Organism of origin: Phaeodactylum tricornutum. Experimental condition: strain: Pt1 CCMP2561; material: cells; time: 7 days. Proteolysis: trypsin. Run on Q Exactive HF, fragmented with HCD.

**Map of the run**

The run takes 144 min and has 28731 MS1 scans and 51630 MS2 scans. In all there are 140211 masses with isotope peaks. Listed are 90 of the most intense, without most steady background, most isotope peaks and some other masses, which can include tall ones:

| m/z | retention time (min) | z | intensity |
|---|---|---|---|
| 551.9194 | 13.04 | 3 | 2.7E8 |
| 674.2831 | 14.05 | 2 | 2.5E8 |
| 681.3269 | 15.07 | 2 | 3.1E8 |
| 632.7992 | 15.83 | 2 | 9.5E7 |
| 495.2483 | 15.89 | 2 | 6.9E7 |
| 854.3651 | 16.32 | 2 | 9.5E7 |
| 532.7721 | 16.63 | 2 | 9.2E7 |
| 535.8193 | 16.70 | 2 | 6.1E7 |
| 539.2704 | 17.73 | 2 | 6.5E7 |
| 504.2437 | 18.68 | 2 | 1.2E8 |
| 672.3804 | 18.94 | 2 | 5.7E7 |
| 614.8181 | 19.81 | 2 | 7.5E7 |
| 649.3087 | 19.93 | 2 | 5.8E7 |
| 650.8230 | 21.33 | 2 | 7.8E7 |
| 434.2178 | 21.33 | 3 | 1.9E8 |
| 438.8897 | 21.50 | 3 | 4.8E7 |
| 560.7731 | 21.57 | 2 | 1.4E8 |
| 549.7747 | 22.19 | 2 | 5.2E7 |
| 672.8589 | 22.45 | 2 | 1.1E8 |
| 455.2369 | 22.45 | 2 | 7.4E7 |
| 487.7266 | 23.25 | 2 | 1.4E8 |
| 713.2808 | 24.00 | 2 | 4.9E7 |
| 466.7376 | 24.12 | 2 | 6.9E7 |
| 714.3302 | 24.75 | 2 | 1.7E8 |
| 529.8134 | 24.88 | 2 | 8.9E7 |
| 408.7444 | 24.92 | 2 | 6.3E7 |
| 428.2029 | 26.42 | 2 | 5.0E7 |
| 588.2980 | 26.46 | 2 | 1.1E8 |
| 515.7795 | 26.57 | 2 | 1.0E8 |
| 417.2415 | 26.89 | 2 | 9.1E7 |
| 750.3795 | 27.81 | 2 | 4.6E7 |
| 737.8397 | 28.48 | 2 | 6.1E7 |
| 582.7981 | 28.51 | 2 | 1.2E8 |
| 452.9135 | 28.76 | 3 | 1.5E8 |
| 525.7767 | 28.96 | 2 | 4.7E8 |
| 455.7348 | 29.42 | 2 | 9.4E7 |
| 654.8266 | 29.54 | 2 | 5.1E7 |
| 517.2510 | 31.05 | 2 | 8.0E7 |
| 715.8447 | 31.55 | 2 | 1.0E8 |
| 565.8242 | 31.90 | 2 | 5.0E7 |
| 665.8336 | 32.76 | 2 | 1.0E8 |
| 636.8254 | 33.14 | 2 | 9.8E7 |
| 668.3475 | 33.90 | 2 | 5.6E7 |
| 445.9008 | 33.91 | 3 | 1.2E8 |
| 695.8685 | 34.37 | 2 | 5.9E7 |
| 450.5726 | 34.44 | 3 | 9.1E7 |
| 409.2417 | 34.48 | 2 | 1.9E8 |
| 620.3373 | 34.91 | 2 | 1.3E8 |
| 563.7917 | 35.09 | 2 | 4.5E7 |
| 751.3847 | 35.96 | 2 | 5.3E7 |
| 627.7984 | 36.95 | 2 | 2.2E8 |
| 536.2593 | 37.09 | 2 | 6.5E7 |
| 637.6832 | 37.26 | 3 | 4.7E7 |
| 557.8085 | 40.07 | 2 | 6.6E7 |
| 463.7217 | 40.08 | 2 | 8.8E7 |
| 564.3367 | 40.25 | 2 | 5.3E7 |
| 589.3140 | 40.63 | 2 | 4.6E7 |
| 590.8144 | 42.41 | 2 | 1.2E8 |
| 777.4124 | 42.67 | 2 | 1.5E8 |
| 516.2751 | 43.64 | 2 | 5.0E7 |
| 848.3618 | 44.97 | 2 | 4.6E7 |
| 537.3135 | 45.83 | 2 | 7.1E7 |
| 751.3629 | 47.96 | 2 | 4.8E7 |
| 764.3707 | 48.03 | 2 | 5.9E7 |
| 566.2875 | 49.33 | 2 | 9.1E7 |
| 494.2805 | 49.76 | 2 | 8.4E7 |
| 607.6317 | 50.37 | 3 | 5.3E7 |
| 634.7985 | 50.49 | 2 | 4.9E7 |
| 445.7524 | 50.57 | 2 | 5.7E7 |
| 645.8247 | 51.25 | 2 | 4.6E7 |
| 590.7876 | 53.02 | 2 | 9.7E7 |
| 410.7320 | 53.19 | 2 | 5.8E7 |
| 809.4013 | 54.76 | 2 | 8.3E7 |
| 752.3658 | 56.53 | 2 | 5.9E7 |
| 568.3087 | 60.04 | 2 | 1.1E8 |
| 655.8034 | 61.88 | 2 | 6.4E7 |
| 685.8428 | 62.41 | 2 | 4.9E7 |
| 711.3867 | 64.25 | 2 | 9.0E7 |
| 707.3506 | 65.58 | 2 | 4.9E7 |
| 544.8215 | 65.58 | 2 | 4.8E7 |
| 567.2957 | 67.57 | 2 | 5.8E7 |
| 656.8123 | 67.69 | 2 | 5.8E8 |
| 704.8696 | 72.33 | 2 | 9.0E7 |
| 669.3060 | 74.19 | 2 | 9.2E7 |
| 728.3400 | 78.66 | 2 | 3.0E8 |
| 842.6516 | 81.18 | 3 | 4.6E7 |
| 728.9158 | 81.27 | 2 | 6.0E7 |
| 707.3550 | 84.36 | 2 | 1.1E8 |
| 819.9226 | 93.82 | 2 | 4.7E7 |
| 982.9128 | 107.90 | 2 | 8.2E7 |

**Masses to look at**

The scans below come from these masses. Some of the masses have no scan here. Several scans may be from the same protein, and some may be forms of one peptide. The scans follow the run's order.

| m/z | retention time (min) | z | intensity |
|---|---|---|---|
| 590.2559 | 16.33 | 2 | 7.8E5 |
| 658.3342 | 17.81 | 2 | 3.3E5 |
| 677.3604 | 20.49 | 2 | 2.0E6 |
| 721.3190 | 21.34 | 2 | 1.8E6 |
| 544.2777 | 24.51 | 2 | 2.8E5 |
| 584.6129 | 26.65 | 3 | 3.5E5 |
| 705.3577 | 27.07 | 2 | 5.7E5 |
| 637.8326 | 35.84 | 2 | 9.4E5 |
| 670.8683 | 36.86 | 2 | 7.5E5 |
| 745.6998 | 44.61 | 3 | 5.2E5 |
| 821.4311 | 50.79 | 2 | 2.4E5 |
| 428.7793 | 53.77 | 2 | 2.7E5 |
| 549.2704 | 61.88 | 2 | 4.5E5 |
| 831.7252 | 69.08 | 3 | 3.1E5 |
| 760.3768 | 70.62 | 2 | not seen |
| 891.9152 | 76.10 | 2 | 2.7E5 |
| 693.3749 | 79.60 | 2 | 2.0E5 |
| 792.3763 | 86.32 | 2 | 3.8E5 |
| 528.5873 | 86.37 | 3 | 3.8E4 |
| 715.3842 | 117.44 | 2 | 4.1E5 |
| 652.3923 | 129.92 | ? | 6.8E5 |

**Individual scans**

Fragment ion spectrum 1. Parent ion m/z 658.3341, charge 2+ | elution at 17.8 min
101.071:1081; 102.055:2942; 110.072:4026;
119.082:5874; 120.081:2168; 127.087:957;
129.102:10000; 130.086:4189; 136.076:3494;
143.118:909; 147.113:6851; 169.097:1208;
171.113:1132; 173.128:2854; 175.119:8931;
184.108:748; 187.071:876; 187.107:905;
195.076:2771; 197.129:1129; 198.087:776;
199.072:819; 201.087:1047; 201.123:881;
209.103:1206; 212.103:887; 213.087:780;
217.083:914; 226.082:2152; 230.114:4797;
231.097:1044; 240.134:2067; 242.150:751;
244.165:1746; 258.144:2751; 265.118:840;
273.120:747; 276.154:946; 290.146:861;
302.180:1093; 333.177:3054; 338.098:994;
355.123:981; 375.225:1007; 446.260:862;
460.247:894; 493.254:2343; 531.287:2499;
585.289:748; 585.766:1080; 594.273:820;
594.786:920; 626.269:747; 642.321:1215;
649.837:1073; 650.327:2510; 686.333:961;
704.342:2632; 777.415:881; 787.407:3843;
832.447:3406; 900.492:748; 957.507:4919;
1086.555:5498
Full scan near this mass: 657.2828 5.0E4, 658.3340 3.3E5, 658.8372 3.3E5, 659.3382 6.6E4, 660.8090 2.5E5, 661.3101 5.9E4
Identified fragments: 175.119: y1+ +R | 290.146: y2+ +D | 460.247: y4+ +AV | 531.287: y5+ +A | 787.407: y7+ +QQ | 900.492: y8+ +L | 957.507: y9+ +G | 1086.555: y10+ +E | 230.114: b2+ +TQ | 273.120: y2-NH3+ | 642.321: y6-NH3+ | 212.103: b2-H2O+ | 213.087: b2-NH3+ | 242.150: AAV internal | 101.071: Imm-Q | 102.055: Imm-E
Peptide: TQEGLQQAAVDR (near certain, 99%)

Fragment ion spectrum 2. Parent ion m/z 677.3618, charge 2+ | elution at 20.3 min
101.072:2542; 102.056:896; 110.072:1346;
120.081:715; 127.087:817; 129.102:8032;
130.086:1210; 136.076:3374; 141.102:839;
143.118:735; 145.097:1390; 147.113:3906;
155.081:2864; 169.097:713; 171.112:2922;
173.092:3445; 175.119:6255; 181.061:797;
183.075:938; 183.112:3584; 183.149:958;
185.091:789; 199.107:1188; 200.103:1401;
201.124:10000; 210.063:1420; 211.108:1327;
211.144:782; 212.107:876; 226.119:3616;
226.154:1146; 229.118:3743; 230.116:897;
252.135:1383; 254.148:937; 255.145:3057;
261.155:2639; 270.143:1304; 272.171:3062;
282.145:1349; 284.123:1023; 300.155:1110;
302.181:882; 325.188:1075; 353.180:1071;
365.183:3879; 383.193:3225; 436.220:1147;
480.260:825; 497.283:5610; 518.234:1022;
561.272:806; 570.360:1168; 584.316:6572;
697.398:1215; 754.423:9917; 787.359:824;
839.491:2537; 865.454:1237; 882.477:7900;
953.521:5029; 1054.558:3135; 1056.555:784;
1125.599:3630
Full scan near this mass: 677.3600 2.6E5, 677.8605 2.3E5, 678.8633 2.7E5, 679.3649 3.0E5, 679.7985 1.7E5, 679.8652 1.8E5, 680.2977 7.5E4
Identified fragments: 175.119: y1+ +R | 272.171: y2+ +P | 497.283: y4+ +PQ | 584.316: y5+ +S | 697.398: y6+ +L | 754.423: y7+ +G | 882.477: y8+ +Q | 953.521: y9+ +A | 1054.558: y10+ +T | 1125.599: y11+ +A | 229.118: b2+ +EV | 300.155: b3+ +A | 255.145: y2-NH3+ | 480.260: y4-NH3+ | 865.454: y8-NH3+ | 211.108: b2-H2O+ | 282.145: b3-H2O+ | 383.193: b4-H2O+ | 102.056: a1+ | 201.124: a2+ | 143.118: VA-CO internal | 145.097: AT-CO internal | 155.081: AT-H2O internal | 171.112: VA internal | 173.092: AT internal | 185.091: SP internal | 200.103: AQ internal | 226.119: PQ internal | 101.072: Imm-Q
Peptide: EVATAQGLSPQPR (near certain, 99%)

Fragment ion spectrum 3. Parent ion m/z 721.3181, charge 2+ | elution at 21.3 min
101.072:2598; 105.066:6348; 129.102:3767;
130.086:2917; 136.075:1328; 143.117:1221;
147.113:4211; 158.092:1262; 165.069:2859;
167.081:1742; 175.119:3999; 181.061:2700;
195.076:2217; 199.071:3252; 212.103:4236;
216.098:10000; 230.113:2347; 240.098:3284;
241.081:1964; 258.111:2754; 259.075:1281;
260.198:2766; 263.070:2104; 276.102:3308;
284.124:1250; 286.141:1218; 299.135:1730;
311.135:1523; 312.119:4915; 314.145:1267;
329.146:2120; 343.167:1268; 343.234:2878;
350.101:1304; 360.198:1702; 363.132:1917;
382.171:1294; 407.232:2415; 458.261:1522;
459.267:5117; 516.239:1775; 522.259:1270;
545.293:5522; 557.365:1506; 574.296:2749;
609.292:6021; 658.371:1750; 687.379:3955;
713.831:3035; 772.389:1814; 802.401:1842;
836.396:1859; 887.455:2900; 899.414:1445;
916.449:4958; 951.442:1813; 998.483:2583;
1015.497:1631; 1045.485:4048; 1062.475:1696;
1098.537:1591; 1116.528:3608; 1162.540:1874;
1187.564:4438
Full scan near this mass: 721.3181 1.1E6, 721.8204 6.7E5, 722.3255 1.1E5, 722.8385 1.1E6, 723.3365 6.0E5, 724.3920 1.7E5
Identified fragments: 147.113: y1+ +K | 260.198: y2+ +L | 407.232: y3+ +M(ox) | 522.259: y4+ +D | 609.292: y5+ +S | 951.442: y8+ +DNI | 216.098: b2+ +SQ | 363.132: b3+ +M(ox) | 129.102: y1-H2O+ | 130.086: y1-NH3+ | 343.234: y3-CH4SO+ | 458.261: y4-CH4SO+ | 545.293: y5-CH4SO+ | 1062.475: y9-NH3+ | 1162.540: y10-CH4SO+ | 199.071: b2-NH3+ | 299.135: b3-CH4SO+ | 350.101: SDM(ox) internal | 101.072: Imm-Q
Peptide: SQM(ox)QDNISDM(ox)LK (near certain, 99%)

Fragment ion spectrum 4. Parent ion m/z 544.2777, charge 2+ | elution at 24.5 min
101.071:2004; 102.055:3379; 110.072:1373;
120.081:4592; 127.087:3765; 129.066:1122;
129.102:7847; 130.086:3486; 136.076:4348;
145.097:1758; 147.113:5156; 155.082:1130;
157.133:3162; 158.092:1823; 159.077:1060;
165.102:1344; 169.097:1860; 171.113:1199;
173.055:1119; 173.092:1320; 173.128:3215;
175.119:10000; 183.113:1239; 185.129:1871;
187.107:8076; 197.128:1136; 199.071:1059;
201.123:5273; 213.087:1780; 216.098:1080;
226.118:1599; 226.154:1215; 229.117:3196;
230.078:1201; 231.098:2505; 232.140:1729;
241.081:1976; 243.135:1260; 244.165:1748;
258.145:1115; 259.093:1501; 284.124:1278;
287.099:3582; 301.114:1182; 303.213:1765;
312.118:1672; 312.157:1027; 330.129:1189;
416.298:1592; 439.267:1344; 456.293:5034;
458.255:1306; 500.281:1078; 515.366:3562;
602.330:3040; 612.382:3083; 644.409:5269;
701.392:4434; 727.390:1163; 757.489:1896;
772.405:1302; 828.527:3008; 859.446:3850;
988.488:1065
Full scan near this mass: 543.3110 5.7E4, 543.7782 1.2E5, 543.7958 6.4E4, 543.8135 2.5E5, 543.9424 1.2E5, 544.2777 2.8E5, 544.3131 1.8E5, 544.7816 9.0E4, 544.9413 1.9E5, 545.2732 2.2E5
Identified fragments: 175.119: y1+ +R | 456.293: y4+ +PAI | 612.382: y6+ +GV | 772.405: y7+ +C(cam) | 859.446: y8+ +S | 988.488: y9+ +E | 229.117: b2+ +VE | 158.092: y1-NH3+ | 439.267: y4-NH3+ | 201.123: a2+ | 102.055: Imm-E
Peptide: VESC(cam)GVPAIR (very likely, 85%)
Another precursor seems to contribute: EEALEVIKR (2+, m/z 543.81): 259.093: b2+ | 303.213: y2+ | 330.129: b3+ | 416.298: y3+ | 515.366: y4+ | 644.409: y5+ | 757.489: y6+ | 828.527: y7+

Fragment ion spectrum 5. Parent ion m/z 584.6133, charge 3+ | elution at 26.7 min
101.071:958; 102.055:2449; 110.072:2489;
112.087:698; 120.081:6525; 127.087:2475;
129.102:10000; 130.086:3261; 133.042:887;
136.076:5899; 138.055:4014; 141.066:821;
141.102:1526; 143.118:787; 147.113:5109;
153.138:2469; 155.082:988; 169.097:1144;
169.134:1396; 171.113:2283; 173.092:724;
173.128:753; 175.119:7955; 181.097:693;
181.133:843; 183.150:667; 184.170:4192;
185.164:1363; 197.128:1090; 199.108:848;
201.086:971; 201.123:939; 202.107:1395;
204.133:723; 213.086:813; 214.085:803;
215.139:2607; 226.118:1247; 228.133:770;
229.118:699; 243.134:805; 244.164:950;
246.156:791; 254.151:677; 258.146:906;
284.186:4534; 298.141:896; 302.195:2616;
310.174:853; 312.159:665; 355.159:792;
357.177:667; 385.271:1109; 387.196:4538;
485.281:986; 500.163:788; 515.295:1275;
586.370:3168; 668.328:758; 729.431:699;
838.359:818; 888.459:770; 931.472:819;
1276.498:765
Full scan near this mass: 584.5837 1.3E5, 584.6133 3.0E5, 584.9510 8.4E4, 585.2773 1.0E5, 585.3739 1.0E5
Identified fragments: 175.119: y1+ +R | 387.196: y3+ +PD | 515.295: y4+ +K | 258.146: y4++ | 729.431: y6+ +LT | 931.472: y8+ +SD | 199.108: b2+ +TP | 668.328: y11-H2O++ | 181.097: b2-H2O+ | 171.113: a2+ | 298.141: PAE internal | 101.071: Imm-Q | 102.055: Imm-E | 112.087: Imm-R-NH3 | 120.081: Imm-F
Peptide: TPAEFM(ox)QSDLTKPDR (very likely, 90%)

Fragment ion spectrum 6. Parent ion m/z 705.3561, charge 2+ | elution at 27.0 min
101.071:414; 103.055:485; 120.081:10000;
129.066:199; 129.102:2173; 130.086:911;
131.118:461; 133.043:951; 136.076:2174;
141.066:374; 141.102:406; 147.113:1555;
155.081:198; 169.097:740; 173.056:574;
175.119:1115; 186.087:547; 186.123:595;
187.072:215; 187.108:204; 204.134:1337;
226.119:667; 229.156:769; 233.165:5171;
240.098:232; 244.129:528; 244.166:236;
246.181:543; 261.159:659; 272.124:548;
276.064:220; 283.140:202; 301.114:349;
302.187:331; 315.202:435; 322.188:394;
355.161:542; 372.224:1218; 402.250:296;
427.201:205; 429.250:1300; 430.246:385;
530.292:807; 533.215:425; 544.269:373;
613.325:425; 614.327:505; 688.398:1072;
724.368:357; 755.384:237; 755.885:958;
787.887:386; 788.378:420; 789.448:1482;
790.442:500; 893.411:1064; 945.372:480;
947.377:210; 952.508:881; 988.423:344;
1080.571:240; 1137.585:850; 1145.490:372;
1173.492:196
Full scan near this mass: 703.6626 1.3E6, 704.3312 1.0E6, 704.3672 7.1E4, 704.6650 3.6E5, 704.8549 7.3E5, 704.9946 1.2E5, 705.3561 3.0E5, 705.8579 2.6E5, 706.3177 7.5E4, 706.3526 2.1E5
Identified fragments: 147.113: y1+ +K | 246.181: y2+ +V | 688.398: y7+ | 789.448: y8+ +T | 952.508: y9+ +Y | 1080.571: y11+ +GA | 1137.585: y12+ +G | 173.056: b2+ +DG | 272.124: b3+ +V | 129.102: y1-H2O+ | 130.086: y1-NH3+ | 229.156: y2-NH3+ | 244.129: a3+ | 186.087: GGA internal | 101.071: Imm-Q | 136.076: Imm-Y
Peptide: DGVGGAYTGGTQVVK selected as M+1 (near certain, 99%)

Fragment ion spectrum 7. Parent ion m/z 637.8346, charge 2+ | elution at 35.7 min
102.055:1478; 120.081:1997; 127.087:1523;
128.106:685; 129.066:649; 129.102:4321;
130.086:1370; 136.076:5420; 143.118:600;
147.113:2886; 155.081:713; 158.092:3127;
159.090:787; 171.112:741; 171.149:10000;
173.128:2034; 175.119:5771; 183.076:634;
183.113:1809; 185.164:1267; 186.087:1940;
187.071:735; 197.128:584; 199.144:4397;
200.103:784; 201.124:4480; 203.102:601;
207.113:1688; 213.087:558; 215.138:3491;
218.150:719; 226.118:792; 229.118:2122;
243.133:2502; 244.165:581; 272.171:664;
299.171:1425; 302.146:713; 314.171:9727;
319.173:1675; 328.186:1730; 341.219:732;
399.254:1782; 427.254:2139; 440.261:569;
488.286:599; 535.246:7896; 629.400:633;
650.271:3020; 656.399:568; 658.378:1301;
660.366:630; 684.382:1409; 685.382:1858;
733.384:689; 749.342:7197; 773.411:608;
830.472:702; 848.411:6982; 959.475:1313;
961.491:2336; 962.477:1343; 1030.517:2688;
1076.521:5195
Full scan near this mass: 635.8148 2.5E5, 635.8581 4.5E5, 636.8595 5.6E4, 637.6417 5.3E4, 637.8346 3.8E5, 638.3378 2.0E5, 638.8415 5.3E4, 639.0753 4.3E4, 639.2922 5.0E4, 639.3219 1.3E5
Identified fragments: 175.119: y1+ +R | 319.173: y3+ +SG | 535.246: y5+ +SE | 650.271: y6+ +D | 749.342: y7+ +V | 848.411: y8+ +V | 961.491: y9+ +I | 1076.521: y10+ +D | 199.144: b2+ +VV | 314.171: b3+ +D | 427.254: b4+ +I | 158.092: y1-NH3+ | 302.146: y3-NH3+ | 171.149: a2+ | 201.124: DI-CO internal | 229.118: DI internal | 328.186: VDI internal | 102.055: Imm-E
Peptide: VVDIVVDSESGR (near certain, 99%)

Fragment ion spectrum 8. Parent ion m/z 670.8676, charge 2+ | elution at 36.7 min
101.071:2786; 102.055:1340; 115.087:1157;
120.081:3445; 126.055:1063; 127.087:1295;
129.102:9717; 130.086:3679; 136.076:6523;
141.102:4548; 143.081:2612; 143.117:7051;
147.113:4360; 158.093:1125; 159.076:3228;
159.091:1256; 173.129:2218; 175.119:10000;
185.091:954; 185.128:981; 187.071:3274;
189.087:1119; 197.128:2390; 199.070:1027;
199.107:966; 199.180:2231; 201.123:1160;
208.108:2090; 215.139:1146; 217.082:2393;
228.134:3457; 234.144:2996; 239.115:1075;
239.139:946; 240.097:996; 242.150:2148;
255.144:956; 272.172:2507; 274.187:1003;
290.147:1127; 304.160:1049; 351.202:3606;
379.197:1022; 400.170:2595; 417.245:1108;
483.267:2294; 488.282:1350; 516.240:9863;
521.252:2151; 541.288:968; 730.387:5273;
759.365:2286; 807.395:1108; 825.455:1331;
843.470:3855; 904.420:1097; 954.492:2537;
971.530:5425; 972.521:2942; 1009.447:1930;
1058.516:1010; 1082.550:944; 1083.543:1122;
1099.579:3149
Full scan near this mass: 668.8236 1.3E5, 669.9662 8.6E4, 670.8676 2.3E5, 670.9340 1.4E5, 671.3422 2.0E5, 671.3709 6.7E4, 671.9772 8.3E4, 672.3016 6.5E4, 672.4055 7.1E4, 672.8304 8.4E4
Identified fragments: 175.119: y1+ +R | 304.160: y2+ +E | 417.245: y3+ +L | 488.282: y4+ +A | 730.387: y6+ +NQ | 843.470: y7+ +I | 971.530: y8+ +Q | 1099.579: y9+ +Q | 143.081: b2+ +AA | 242.150: b3+ +V | 158.093: y1-NH3+ | 825.455: y7-H2O+ | 954.492: y8-NH3+ | 1082.550: y9-NH3+ | 541.288: y9-H2O++ | 115.087: a2+ | 101.071: Imm-Q | 102.055: Imm-E
Peptide: AAVQQINQALER (near certain, 99%)

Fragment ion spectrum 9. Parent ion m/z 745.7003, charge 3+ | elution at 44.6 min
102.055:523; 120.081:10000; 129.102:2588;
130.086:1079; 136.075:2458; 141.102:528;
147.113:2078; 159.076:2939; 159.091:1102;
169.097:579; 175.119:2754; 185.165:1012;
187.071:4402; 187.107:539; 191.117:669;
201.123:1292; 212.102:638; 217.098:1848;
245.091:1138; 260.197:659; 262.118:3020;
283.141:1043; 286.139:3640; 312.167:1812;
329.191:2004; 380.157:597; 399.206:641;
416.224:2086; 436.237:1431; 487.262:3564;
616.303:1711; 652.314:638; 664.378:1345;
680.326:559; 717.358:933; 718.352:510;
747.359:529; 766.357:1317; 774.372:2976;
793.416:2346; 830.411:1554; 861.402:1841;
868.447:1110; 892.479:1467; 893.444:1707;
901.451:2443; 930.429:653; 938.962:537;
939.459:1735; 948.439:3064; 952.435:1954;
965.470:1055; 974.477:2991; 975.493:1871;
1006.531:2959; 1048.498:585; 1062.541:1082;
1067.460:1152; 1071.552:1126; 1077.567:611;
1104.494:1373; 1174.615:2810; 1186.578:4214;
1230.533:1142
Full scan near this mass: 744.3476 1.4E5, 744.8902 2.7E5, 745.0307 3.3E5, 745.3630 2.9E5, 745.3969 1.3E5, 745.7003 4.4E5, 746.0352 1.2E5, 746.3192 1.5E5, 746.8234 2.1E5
Identified fragments: 175.119: y1+ +R | 329.191: y3+ +PG | 416.224: y4+ +S | 487.262: y5+ +A | 616.303: y6+ +E | 717.358: y7+ +T | 774.372: y8+ +G | 861.402: y9+ +S | 948.439: y10+ +S | 938.962: y19++ | 974.477: y20++ +A | 187.071: b2+ +DA | 286.139: b3+ +V | 1071.552: b11+ | 1186.578: b12+ +D | 312.167: y3-NH3+ | 930.429: y10-H2O+ | 901.451: y18-H2O++ | 965.470: y20-H2O++ | 159.076: a2+ | 169.097: VS-H2O internal | 187.107: VS internal | 102.055: Imm-E | 120.081: Imm-F | 939.459: y19++ 13C
Peptide: DAVAGTRPFGVDVSSGTEASPGR selected as M+2 (near certain, 99%)

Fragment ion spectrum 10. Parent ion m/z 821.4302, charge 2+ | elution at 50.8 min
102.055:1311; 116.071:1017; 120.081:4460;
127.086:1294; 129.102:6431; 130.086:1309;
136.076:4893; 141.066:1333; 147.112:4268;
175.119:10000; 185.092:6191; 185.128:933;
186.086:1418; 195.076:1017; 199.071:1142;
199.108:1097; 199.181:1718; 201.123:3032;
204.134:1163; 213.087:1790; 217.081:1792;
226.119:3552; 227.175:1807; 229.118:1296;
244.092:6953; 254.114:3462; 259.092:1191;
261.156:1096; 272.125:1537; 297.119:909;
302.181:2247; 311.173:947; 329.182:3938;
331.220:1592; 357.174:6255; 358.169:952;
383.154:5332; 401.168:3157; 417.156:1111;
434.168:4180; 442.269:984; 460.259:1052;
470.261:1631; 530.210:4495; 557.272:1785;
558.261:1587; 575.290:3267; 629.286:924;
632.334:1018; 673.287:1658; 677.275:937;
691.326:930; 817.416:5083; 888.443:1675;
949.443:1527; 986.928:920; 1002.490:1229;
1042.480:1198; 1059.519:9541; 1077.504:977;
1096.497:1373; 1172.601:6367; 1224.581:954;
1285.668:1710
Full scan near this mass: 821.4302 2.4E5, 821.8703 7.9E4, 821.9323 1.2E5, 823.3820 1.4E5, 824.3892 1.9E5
Identified fragments: 175.119: y1+ +R | 632.334: y5+ | 817.416: y8+ +GGA | 888.443: y9+ +A | 1002.490: y10+ +N | 1059.519: y11+ +G | 1172.601: y12+ +L | 1285.668: y13+ +I | 244.092: b3+ +AGD | 357.174: b4+ +I | 470.261: b5+ +I | 1042.480: y11-NH3+ | 329.182: a4+ | 186.086: AGG internal | 102.055: Imm-E
Peptide: AGDIILGNAGGAEITNR (near certain, 99%)

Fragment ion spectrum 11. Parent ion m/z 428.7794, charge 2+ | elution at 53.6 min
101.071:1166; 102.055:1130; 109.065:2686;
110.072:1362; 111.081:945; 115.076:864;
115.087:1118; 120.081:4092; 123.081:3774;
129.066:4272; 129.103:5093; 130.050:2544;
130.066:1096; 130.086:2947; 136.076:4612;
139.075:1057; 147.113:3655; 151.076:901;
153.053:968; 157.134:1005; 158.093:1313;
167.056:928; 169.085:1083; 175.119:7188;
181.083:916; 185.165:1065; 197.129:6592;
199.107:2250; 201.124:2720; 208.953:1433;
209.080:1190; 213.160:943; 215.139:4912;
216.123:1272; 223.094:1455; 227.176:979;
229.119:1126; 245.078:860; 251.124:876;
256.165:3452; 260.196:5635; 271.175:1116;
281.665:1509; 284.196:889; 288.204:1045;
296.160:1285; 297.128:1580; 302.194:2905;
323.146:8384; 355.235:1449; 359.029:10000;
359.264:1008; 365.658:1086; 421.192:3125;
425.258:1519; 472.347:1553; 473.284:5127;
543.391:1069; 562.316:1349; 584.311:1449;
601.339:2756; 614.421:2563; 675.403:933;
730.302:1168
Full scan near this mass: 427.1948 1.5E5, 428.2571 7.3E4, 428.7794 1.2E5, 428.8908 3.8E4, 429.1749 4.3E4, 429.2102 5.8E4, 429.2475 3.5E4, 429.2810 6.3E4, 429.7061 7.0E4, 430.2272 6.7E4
Identified fragments: 147.113: y1+ +K | 260.196: y2+ +L | 359.264: y3+ +V | 472.347: y4+ +L | 614.421: y6+ +AA | 129.103: y1-H2O+ | 130.086: y1-NH3+ | 296.160: b3-H2O+ | 102.055: a1+ | 215.139: a2+
Peptide: EIAALVLK (near certain, 99%)

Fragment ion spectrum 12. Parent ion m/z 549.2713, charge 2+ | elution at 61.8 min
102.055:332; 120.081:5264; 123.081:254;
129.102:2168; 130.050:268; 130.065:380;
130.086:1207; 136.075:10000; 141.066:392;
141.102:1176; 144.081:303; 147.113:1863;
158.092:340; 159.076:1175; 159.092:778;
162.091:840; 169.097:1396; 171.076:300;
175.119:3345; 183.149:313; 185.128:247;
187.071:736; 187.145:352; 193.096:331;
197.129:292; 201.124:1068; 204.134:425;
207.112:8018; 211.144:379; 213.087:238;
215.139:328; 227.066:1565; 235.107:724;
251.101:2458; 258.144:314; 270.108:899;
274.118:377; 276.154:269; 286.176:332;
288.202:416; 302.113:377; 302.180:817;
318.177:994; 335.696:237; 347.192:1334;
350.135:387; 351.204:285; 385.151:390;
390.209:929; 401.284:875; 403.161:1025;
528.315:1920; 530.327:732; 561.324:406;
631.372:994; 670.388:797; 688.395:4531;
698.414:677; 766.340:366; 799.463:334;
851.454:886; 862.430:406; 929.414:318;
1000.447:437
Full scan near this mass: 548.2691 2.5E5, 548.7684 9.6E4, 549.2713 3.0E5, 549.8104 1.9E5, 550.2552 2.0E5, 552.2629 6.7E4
Identified fragments: 147.113: y1+ +K | 276.154: y2+ +E | 347.192: y3+ +A | 561.324: y5+ +TI | 862.430: y7+ +DW | 235.107: b2+ +SF | 350.135: b3+ +D | 129.102: y1-H2O+ | 130.086: y1-NH3+ | 258.144: y2-H2O+ | 207.112: a2+ | 286.176: TIA internal | 385.151: DWT-H2O internal | 403.161: DWT internal | 102.055: Imm-E | 120.081: Imm-F | 159.092: Imm-W
Peptide: SFDWTIAEK selected as M+1 (very likely, 85%)

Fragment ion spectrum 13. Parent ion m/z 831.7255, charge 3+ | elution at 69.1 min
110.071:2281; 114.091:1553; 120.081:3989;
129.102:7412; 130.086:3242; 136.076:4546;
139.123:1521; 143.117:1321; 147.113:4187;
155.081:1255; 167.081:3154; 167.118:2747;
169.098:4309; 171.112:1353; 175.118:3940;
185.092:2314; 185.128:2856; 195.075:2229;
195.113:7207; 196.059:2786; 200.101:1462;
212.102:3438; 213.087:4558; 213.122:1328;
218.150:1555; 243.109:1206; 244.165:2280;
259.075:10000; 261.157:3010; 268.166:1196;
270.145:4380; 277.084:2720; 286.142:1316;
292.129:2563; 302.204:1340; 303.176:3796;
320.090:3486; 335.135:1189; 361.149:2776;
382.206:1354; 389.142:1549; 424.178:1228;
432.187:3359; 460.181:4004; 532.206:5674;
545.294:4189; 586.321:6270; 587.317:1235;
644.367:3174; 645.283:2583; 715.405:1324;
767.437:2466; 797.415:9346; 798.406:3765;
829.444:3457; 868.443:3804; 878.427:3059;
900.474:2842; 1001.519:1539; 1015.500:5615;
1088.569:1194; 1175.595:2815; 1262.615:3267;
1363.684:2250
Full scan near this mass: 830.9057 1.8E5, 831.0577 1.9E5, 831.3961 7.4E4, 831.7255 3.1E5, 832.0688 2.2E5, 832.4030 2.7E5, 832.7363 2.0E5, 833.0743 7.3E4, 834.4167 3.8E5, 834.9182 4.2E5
Identified fragments: 147.113: y1+ +K | 218.150: y2+ +A | 878.427: y9+ | 1015.500: y10+ +H | 277.084: b2+ +EM(ox) | 129.102: y1-H2O+ | 130.086: y1-NH3+ | 213.087: b2-CH4SO+ | 259.075: b2-H2O+ | 110.071: Imm-H | 120.081: Imm-F
Peptide: EM(ox)VDSC(cam)GLDLVQLHGQEGFAAAK selected as M+2 (toss-up, 60%)

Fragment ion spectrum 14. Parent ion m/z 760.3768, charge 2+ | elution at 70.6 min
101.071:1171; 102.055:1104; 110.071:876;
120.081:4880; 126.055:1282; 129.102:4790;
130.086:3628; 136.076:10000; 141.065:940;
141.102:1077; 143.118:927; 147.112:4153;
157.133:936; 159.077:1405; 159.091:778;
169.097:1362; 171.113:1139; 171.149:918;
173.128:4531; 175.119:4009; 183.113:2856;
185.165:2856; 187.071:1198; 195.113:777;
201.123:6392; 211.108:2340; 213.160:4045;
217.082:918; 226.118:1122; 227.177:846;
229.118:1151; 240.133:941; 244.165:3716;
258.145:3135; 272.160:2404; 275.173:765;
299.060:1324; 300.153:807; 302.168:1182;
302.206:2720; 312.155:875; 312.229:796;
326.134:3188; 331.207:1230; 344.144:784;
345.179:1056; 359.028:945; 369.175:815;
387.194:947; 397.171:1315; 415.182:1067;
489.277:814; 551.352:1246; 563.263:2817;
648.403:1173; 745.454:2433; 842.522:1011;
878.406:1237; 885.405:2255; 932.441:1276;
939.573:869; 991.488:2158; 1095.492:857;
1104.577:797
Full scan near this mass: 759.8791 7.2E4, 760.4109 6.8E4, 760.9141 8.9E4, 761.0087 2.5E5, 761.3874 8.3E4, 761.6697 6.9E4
Identified fragments: 147.112: y1+ +K | 563.263: y5+ | 878.406: y8+ +DTV | 991.488: y9+ +L | 1104.577: y10+ +I | 229.118: b2+ +EV | 344.144: b3+ +D | 415.182: b4+ +A | 129.102: y1-H2O+ | 130.086: y1-NH3+ | 345.179: y3-H2O+ | 211.108: b2-H2O+ | 326.134: b3-H2O+ | 397.171: b4-H2O+ | 102.055: a1+ | 201.123: a2+ | 272.160: TVA internal | 300.153: DAI internal
Peptide: EVDAILDTVAEESK selected as M+1 (near certain, 99%)

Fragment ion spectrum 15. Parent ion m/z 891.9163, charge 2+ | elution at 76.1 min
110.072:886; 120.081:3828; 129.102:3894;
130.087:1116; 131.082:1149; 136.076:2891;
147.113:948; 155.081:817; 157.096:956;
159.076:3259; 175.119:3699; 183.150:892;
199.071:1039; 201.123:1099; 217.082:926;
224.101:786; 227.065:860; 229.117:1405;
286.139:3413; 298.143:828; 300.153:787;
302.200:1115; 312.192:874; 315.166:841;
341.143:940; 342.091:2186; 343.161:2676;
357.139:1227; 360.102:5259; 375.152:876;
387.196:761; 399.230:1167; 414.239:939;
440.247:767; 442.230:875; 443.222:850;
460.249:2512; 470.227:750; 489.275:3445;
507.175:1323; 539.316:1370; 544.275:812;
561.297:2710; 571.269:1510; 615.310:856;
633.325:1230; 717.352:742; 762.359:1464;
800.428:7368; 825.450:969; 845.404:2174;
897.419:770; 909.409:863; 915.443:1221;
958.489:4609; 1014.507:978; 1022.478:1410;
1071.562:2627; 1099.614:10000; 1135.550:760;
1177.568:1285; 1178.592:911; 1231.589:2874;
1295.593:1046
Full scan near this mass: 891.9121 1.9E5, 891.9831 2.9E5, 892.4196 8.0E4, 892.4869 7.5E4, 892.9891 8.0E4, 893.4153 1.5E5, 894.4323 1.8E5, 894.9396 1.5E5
Identified fragments: 175.119: y1+ +R | 633.325: y5+ | 762.359: y6+ +E | 909.409: y7+ +M(ox) | 1022.478: y8+ +L | 1135.550: y9+ +I | 1295.593: y10+ +C(cam) | 159.076: b2+ +SA | 375.152: b4+ +TD | 387.196: y3-H2O+ | 615.310: y5-H2O+ | 845.404: y7-CH4SO+ | 958.489: y8-CH4SO+ | 1071.562: y9-CH4SO+ | 1231.589: y10-CH4SO+ | 357.139: b4-H2O+ | 470.227: b5-H2O+ | 131.082: a2+
Peptide: SATDLC(cam)ILM(ox)EEVTER (near certain, 99%)

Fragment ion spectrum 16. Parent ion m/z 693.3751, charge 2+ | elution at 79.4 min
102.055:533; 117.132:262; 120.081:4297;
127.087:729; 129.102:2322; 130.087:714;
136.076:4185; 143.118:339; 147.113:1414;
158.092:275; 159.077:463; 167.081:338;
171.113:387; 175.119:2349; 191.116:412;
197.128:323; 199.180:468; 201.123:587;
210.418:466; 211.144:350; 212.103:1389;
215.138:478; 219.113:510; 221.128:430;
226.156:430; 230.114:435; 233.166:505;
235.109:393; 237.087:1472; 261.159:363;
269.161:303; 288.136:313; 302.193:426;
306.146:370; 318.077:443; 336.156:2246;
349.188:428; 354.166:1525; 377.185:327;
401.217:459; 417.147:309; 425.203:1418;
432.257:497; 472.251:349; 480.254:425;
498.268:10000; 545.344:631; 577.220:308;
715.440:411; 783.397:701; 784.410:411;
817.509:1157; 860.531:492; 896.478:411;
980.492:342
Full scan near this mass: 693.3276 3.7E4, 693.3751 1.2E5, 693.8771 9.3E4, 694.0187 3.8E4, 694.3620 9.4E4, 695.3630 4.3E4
Identified fragments: 175.119: y1+ +R | 401.217: y3+ +PE | 498.268: y4+ +P | 783.397: y7+ +GID | 896.478: y8+ +L | 159.077: b2+ +AS | 230.114: b3+ +A | 377.185: b4+ +F | 158.092: y1-NH3+ | 480.254: y4-H2O+ | 212.103: b3-H2O+ | 472.251: b5-H2O+ | 349.188: a4+ | 143.118: LG-CO internal | 171.113: LG internal | 191.116: AF-CO internal | 219.113: AF internal | 233.166: FL-CO internal | 261.159: FL internal | 288.136: SAF-H2O internal | 306.146: SAF internal | 102.055: Imm-E | 120.081: Imm-F
Peptide: ASAFLLGIDPPER (near certain, 99%)

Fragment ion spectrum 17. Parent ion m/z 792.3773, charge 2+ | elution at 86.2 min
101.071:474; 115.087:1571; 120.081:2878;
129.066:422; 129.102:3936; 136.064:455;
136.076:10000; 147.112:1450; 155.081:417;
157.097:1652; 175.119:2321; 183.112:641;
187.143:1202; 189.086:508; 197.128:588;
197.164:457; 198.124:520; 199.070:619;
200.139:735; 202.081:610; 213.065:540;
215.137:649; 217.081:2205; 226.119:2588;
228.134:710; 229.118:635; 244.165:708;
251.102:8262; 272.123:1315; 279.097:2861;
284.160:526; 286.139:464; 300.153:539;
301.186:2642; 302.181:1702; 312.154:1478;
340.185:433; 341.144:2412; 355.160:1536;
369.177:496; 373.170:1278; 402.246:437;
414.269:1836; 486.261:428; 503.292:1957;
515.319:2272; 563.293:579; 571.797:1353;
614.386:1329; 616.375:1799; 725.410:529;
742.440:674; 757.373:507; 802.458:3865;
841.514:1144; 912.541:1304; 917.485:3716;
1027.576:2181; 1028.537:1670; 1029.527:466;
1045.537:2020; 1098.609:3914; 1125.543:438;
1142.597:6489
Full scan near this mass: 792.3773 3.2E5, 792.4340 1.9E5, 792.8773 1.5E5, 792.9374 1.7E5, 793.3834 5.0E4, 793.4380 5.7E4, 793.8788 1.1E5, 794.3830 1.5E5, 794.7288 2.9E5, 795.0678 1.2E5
Identified fragments: 175.119: y1+ +R | 402.246: y3+ +QV | 503.292: y4+ +T | 616.375: y5+ +L | 802.458: y6+ +W | 917.485: y7+ +D | 1045.537: y8+ +Q | 1142.597: y9+ +P | 571.797: y9++ | 279.097: b2+ +DY | 563.293: y9-NH3++ | 251.102: a2+ | 187.143: LT-CO internal | 197.128: LT-H2O internal | 198.124: PQ-CO internal | 200.139: QV-CO internal | 215.137: LT internal | 226.119: PQ internal | 228.134: QV internal | 341.144: PQD internal | 101.071: Imm-Q | 136.076: Imm-Y
Peptide: DYYPQDWLTQVR (near certain, 99%)

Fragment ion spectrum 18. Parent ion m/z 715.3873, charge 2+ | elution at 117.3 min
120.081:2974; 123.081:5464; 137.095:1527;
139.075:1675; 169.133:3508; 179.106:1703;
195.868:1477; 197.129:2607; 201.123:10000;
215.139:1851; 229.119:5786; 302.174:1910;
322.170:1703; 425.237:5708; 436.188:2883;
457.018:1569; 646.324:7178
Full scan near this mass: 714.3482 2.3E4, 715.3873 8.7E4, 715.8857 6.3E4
Identified fragments: 436.188: y3+ +C(cam)EK | 646.324: y5+ +PL | 229.119: b2+ +DL | 425.237: b4-H2O+ | 201.123: a2+ | 197.129: LT-H2O internal | 215.139: LT internal
Peptide: DLLTLIDPLC(cam)EK (very likely, 90%)

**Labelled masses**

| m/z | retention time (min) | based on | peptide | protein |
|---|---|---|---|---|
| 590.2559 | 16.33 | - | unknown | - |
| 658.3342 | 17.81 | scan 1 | TQEGLQQAAVDR | Uncharacterized protein (B7S4B4) |
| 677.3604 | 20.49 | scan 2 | EVATAQGLSPQPR | Uncharacterized protein (A0A8J9X410) |
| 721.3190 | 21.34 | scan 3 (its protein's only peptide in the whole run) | SQM(ox)QDNISDM(ox)LK | V-SNARE coiled-coil homology domain-containing protein (A0A8J9X618) (rests on one peptide) |
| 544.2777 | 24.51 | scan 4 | VESC(cam)GVPAIR | phosphoribosylanthranilate isomerase (A0A8J9TPS4) |
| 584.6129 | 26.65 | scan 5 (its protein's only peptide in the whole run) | TPAEFM(ox)QSDLTKPDR | Uncharacterized protein (A0A8J9TEH8) (rests on one peptide) |
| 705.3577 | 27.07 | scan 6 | DGVGGAYTGGTQVVK selected as M+1 | phosphoribosylanthranilate isomerase (A0A8J9TPS4) |
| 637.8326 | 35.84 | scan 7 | VVDIVVDSESGR | phosphoribosylanthranilate isomerase (A0A8J9TPS4) |
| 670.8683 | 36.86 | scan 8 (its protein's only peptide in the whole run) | AAVQQINQALER | Uncharacterized protein (B7GBV5) (rests on one peptide) |
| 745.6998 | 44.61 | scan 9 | DAVAGTRPFGVDVSSGTEASPGR selected as M+2 | phosphoribosylanthranilate isomerase (A0A8J9TPS4) |
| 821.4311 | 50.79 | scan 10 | AGDIILGNAGGAEITNR | Inositol-1-monophosphatase (B7FT16) |
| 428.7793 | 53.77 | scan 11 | EIAALVLK | Uncharacterized protein (B7S4B4) |
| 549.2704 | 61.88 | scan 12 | SFDWTIAEK selected as M+1 | phosphoribosylanthranilate isomerase (A0A8J9TPS4) |
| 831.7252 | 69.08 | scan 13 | EM(ox)VDSC(cam)GLDLVQLHGQEGFAAAK selected as M+2 (uncertain) | phosphoribosylanthranilate isomerase (A0A8J9TPS4), if the peptide is right |
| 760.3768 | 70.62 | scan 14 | EVDAILDTVAEESK selected as M+1 | Uncharacterized protein (A0A8J9X435) |
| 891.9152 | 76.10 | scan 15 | SATDLC(cam)ILM(ox)EEVTER | Uncharacterized protein (A0A8J9X410) |
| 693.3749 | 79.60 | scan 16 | ASAFLLGIDPPER | Uncharacterized protein (A0A8J9X435) |
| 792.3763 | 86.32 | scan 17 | DYYPQDWLTQVR | Uncharacterized protein (A0A8J9X435) |
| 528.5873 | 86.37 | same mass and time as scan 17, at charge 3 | DYYPQDWLTQVR | Uncharacterized protein (A0A8J9X435) |
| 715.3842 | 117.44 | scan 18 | DLLTLIDPLC(cam)EK | Inositol-1-monophosphatase (B7FT16) |
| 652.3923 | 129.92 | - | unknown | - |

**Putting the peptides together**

- Scans 1 and 11: 2 peptides of Uncharacterized protein (PHATRDRAFT_bd1435, B7S4B4). These scans cover residues 84-91 and 95-106 of its 404 residues.
- Scans 2 and 15: 2 peptides of Uncharacterized protein (PTTT1_LOCUS9368, A0A8J9X410). These scans cover residues 134-148 and 187-199 of its 450 residues.
- Scans 4, 6, 7, 9 and 12: 5 peptides of phosphoribosylanthranilate isomerase (PTTT1_LOCUS55183, A0A8J9TPS4). These scans cover residues 27-41, 163-184, 222-230 and 251-273 of its 297 residues. Scan 13 may belong here too.
- Scans 10 and 18: 2 peptides of Inositol-1-monophosphatase (PHATRDRAFT_18323, B7FT16). These scans cover residues 30-46 and 52-63 of its 288 residues.
- Scans 14, 16 and 17: 3 peptides of Uncharacterized protein (PTTT1_LOCUS26012, A0A8J9X435). These scans cover residues 47-59, 129-140 and 395-408 of its 457 residues.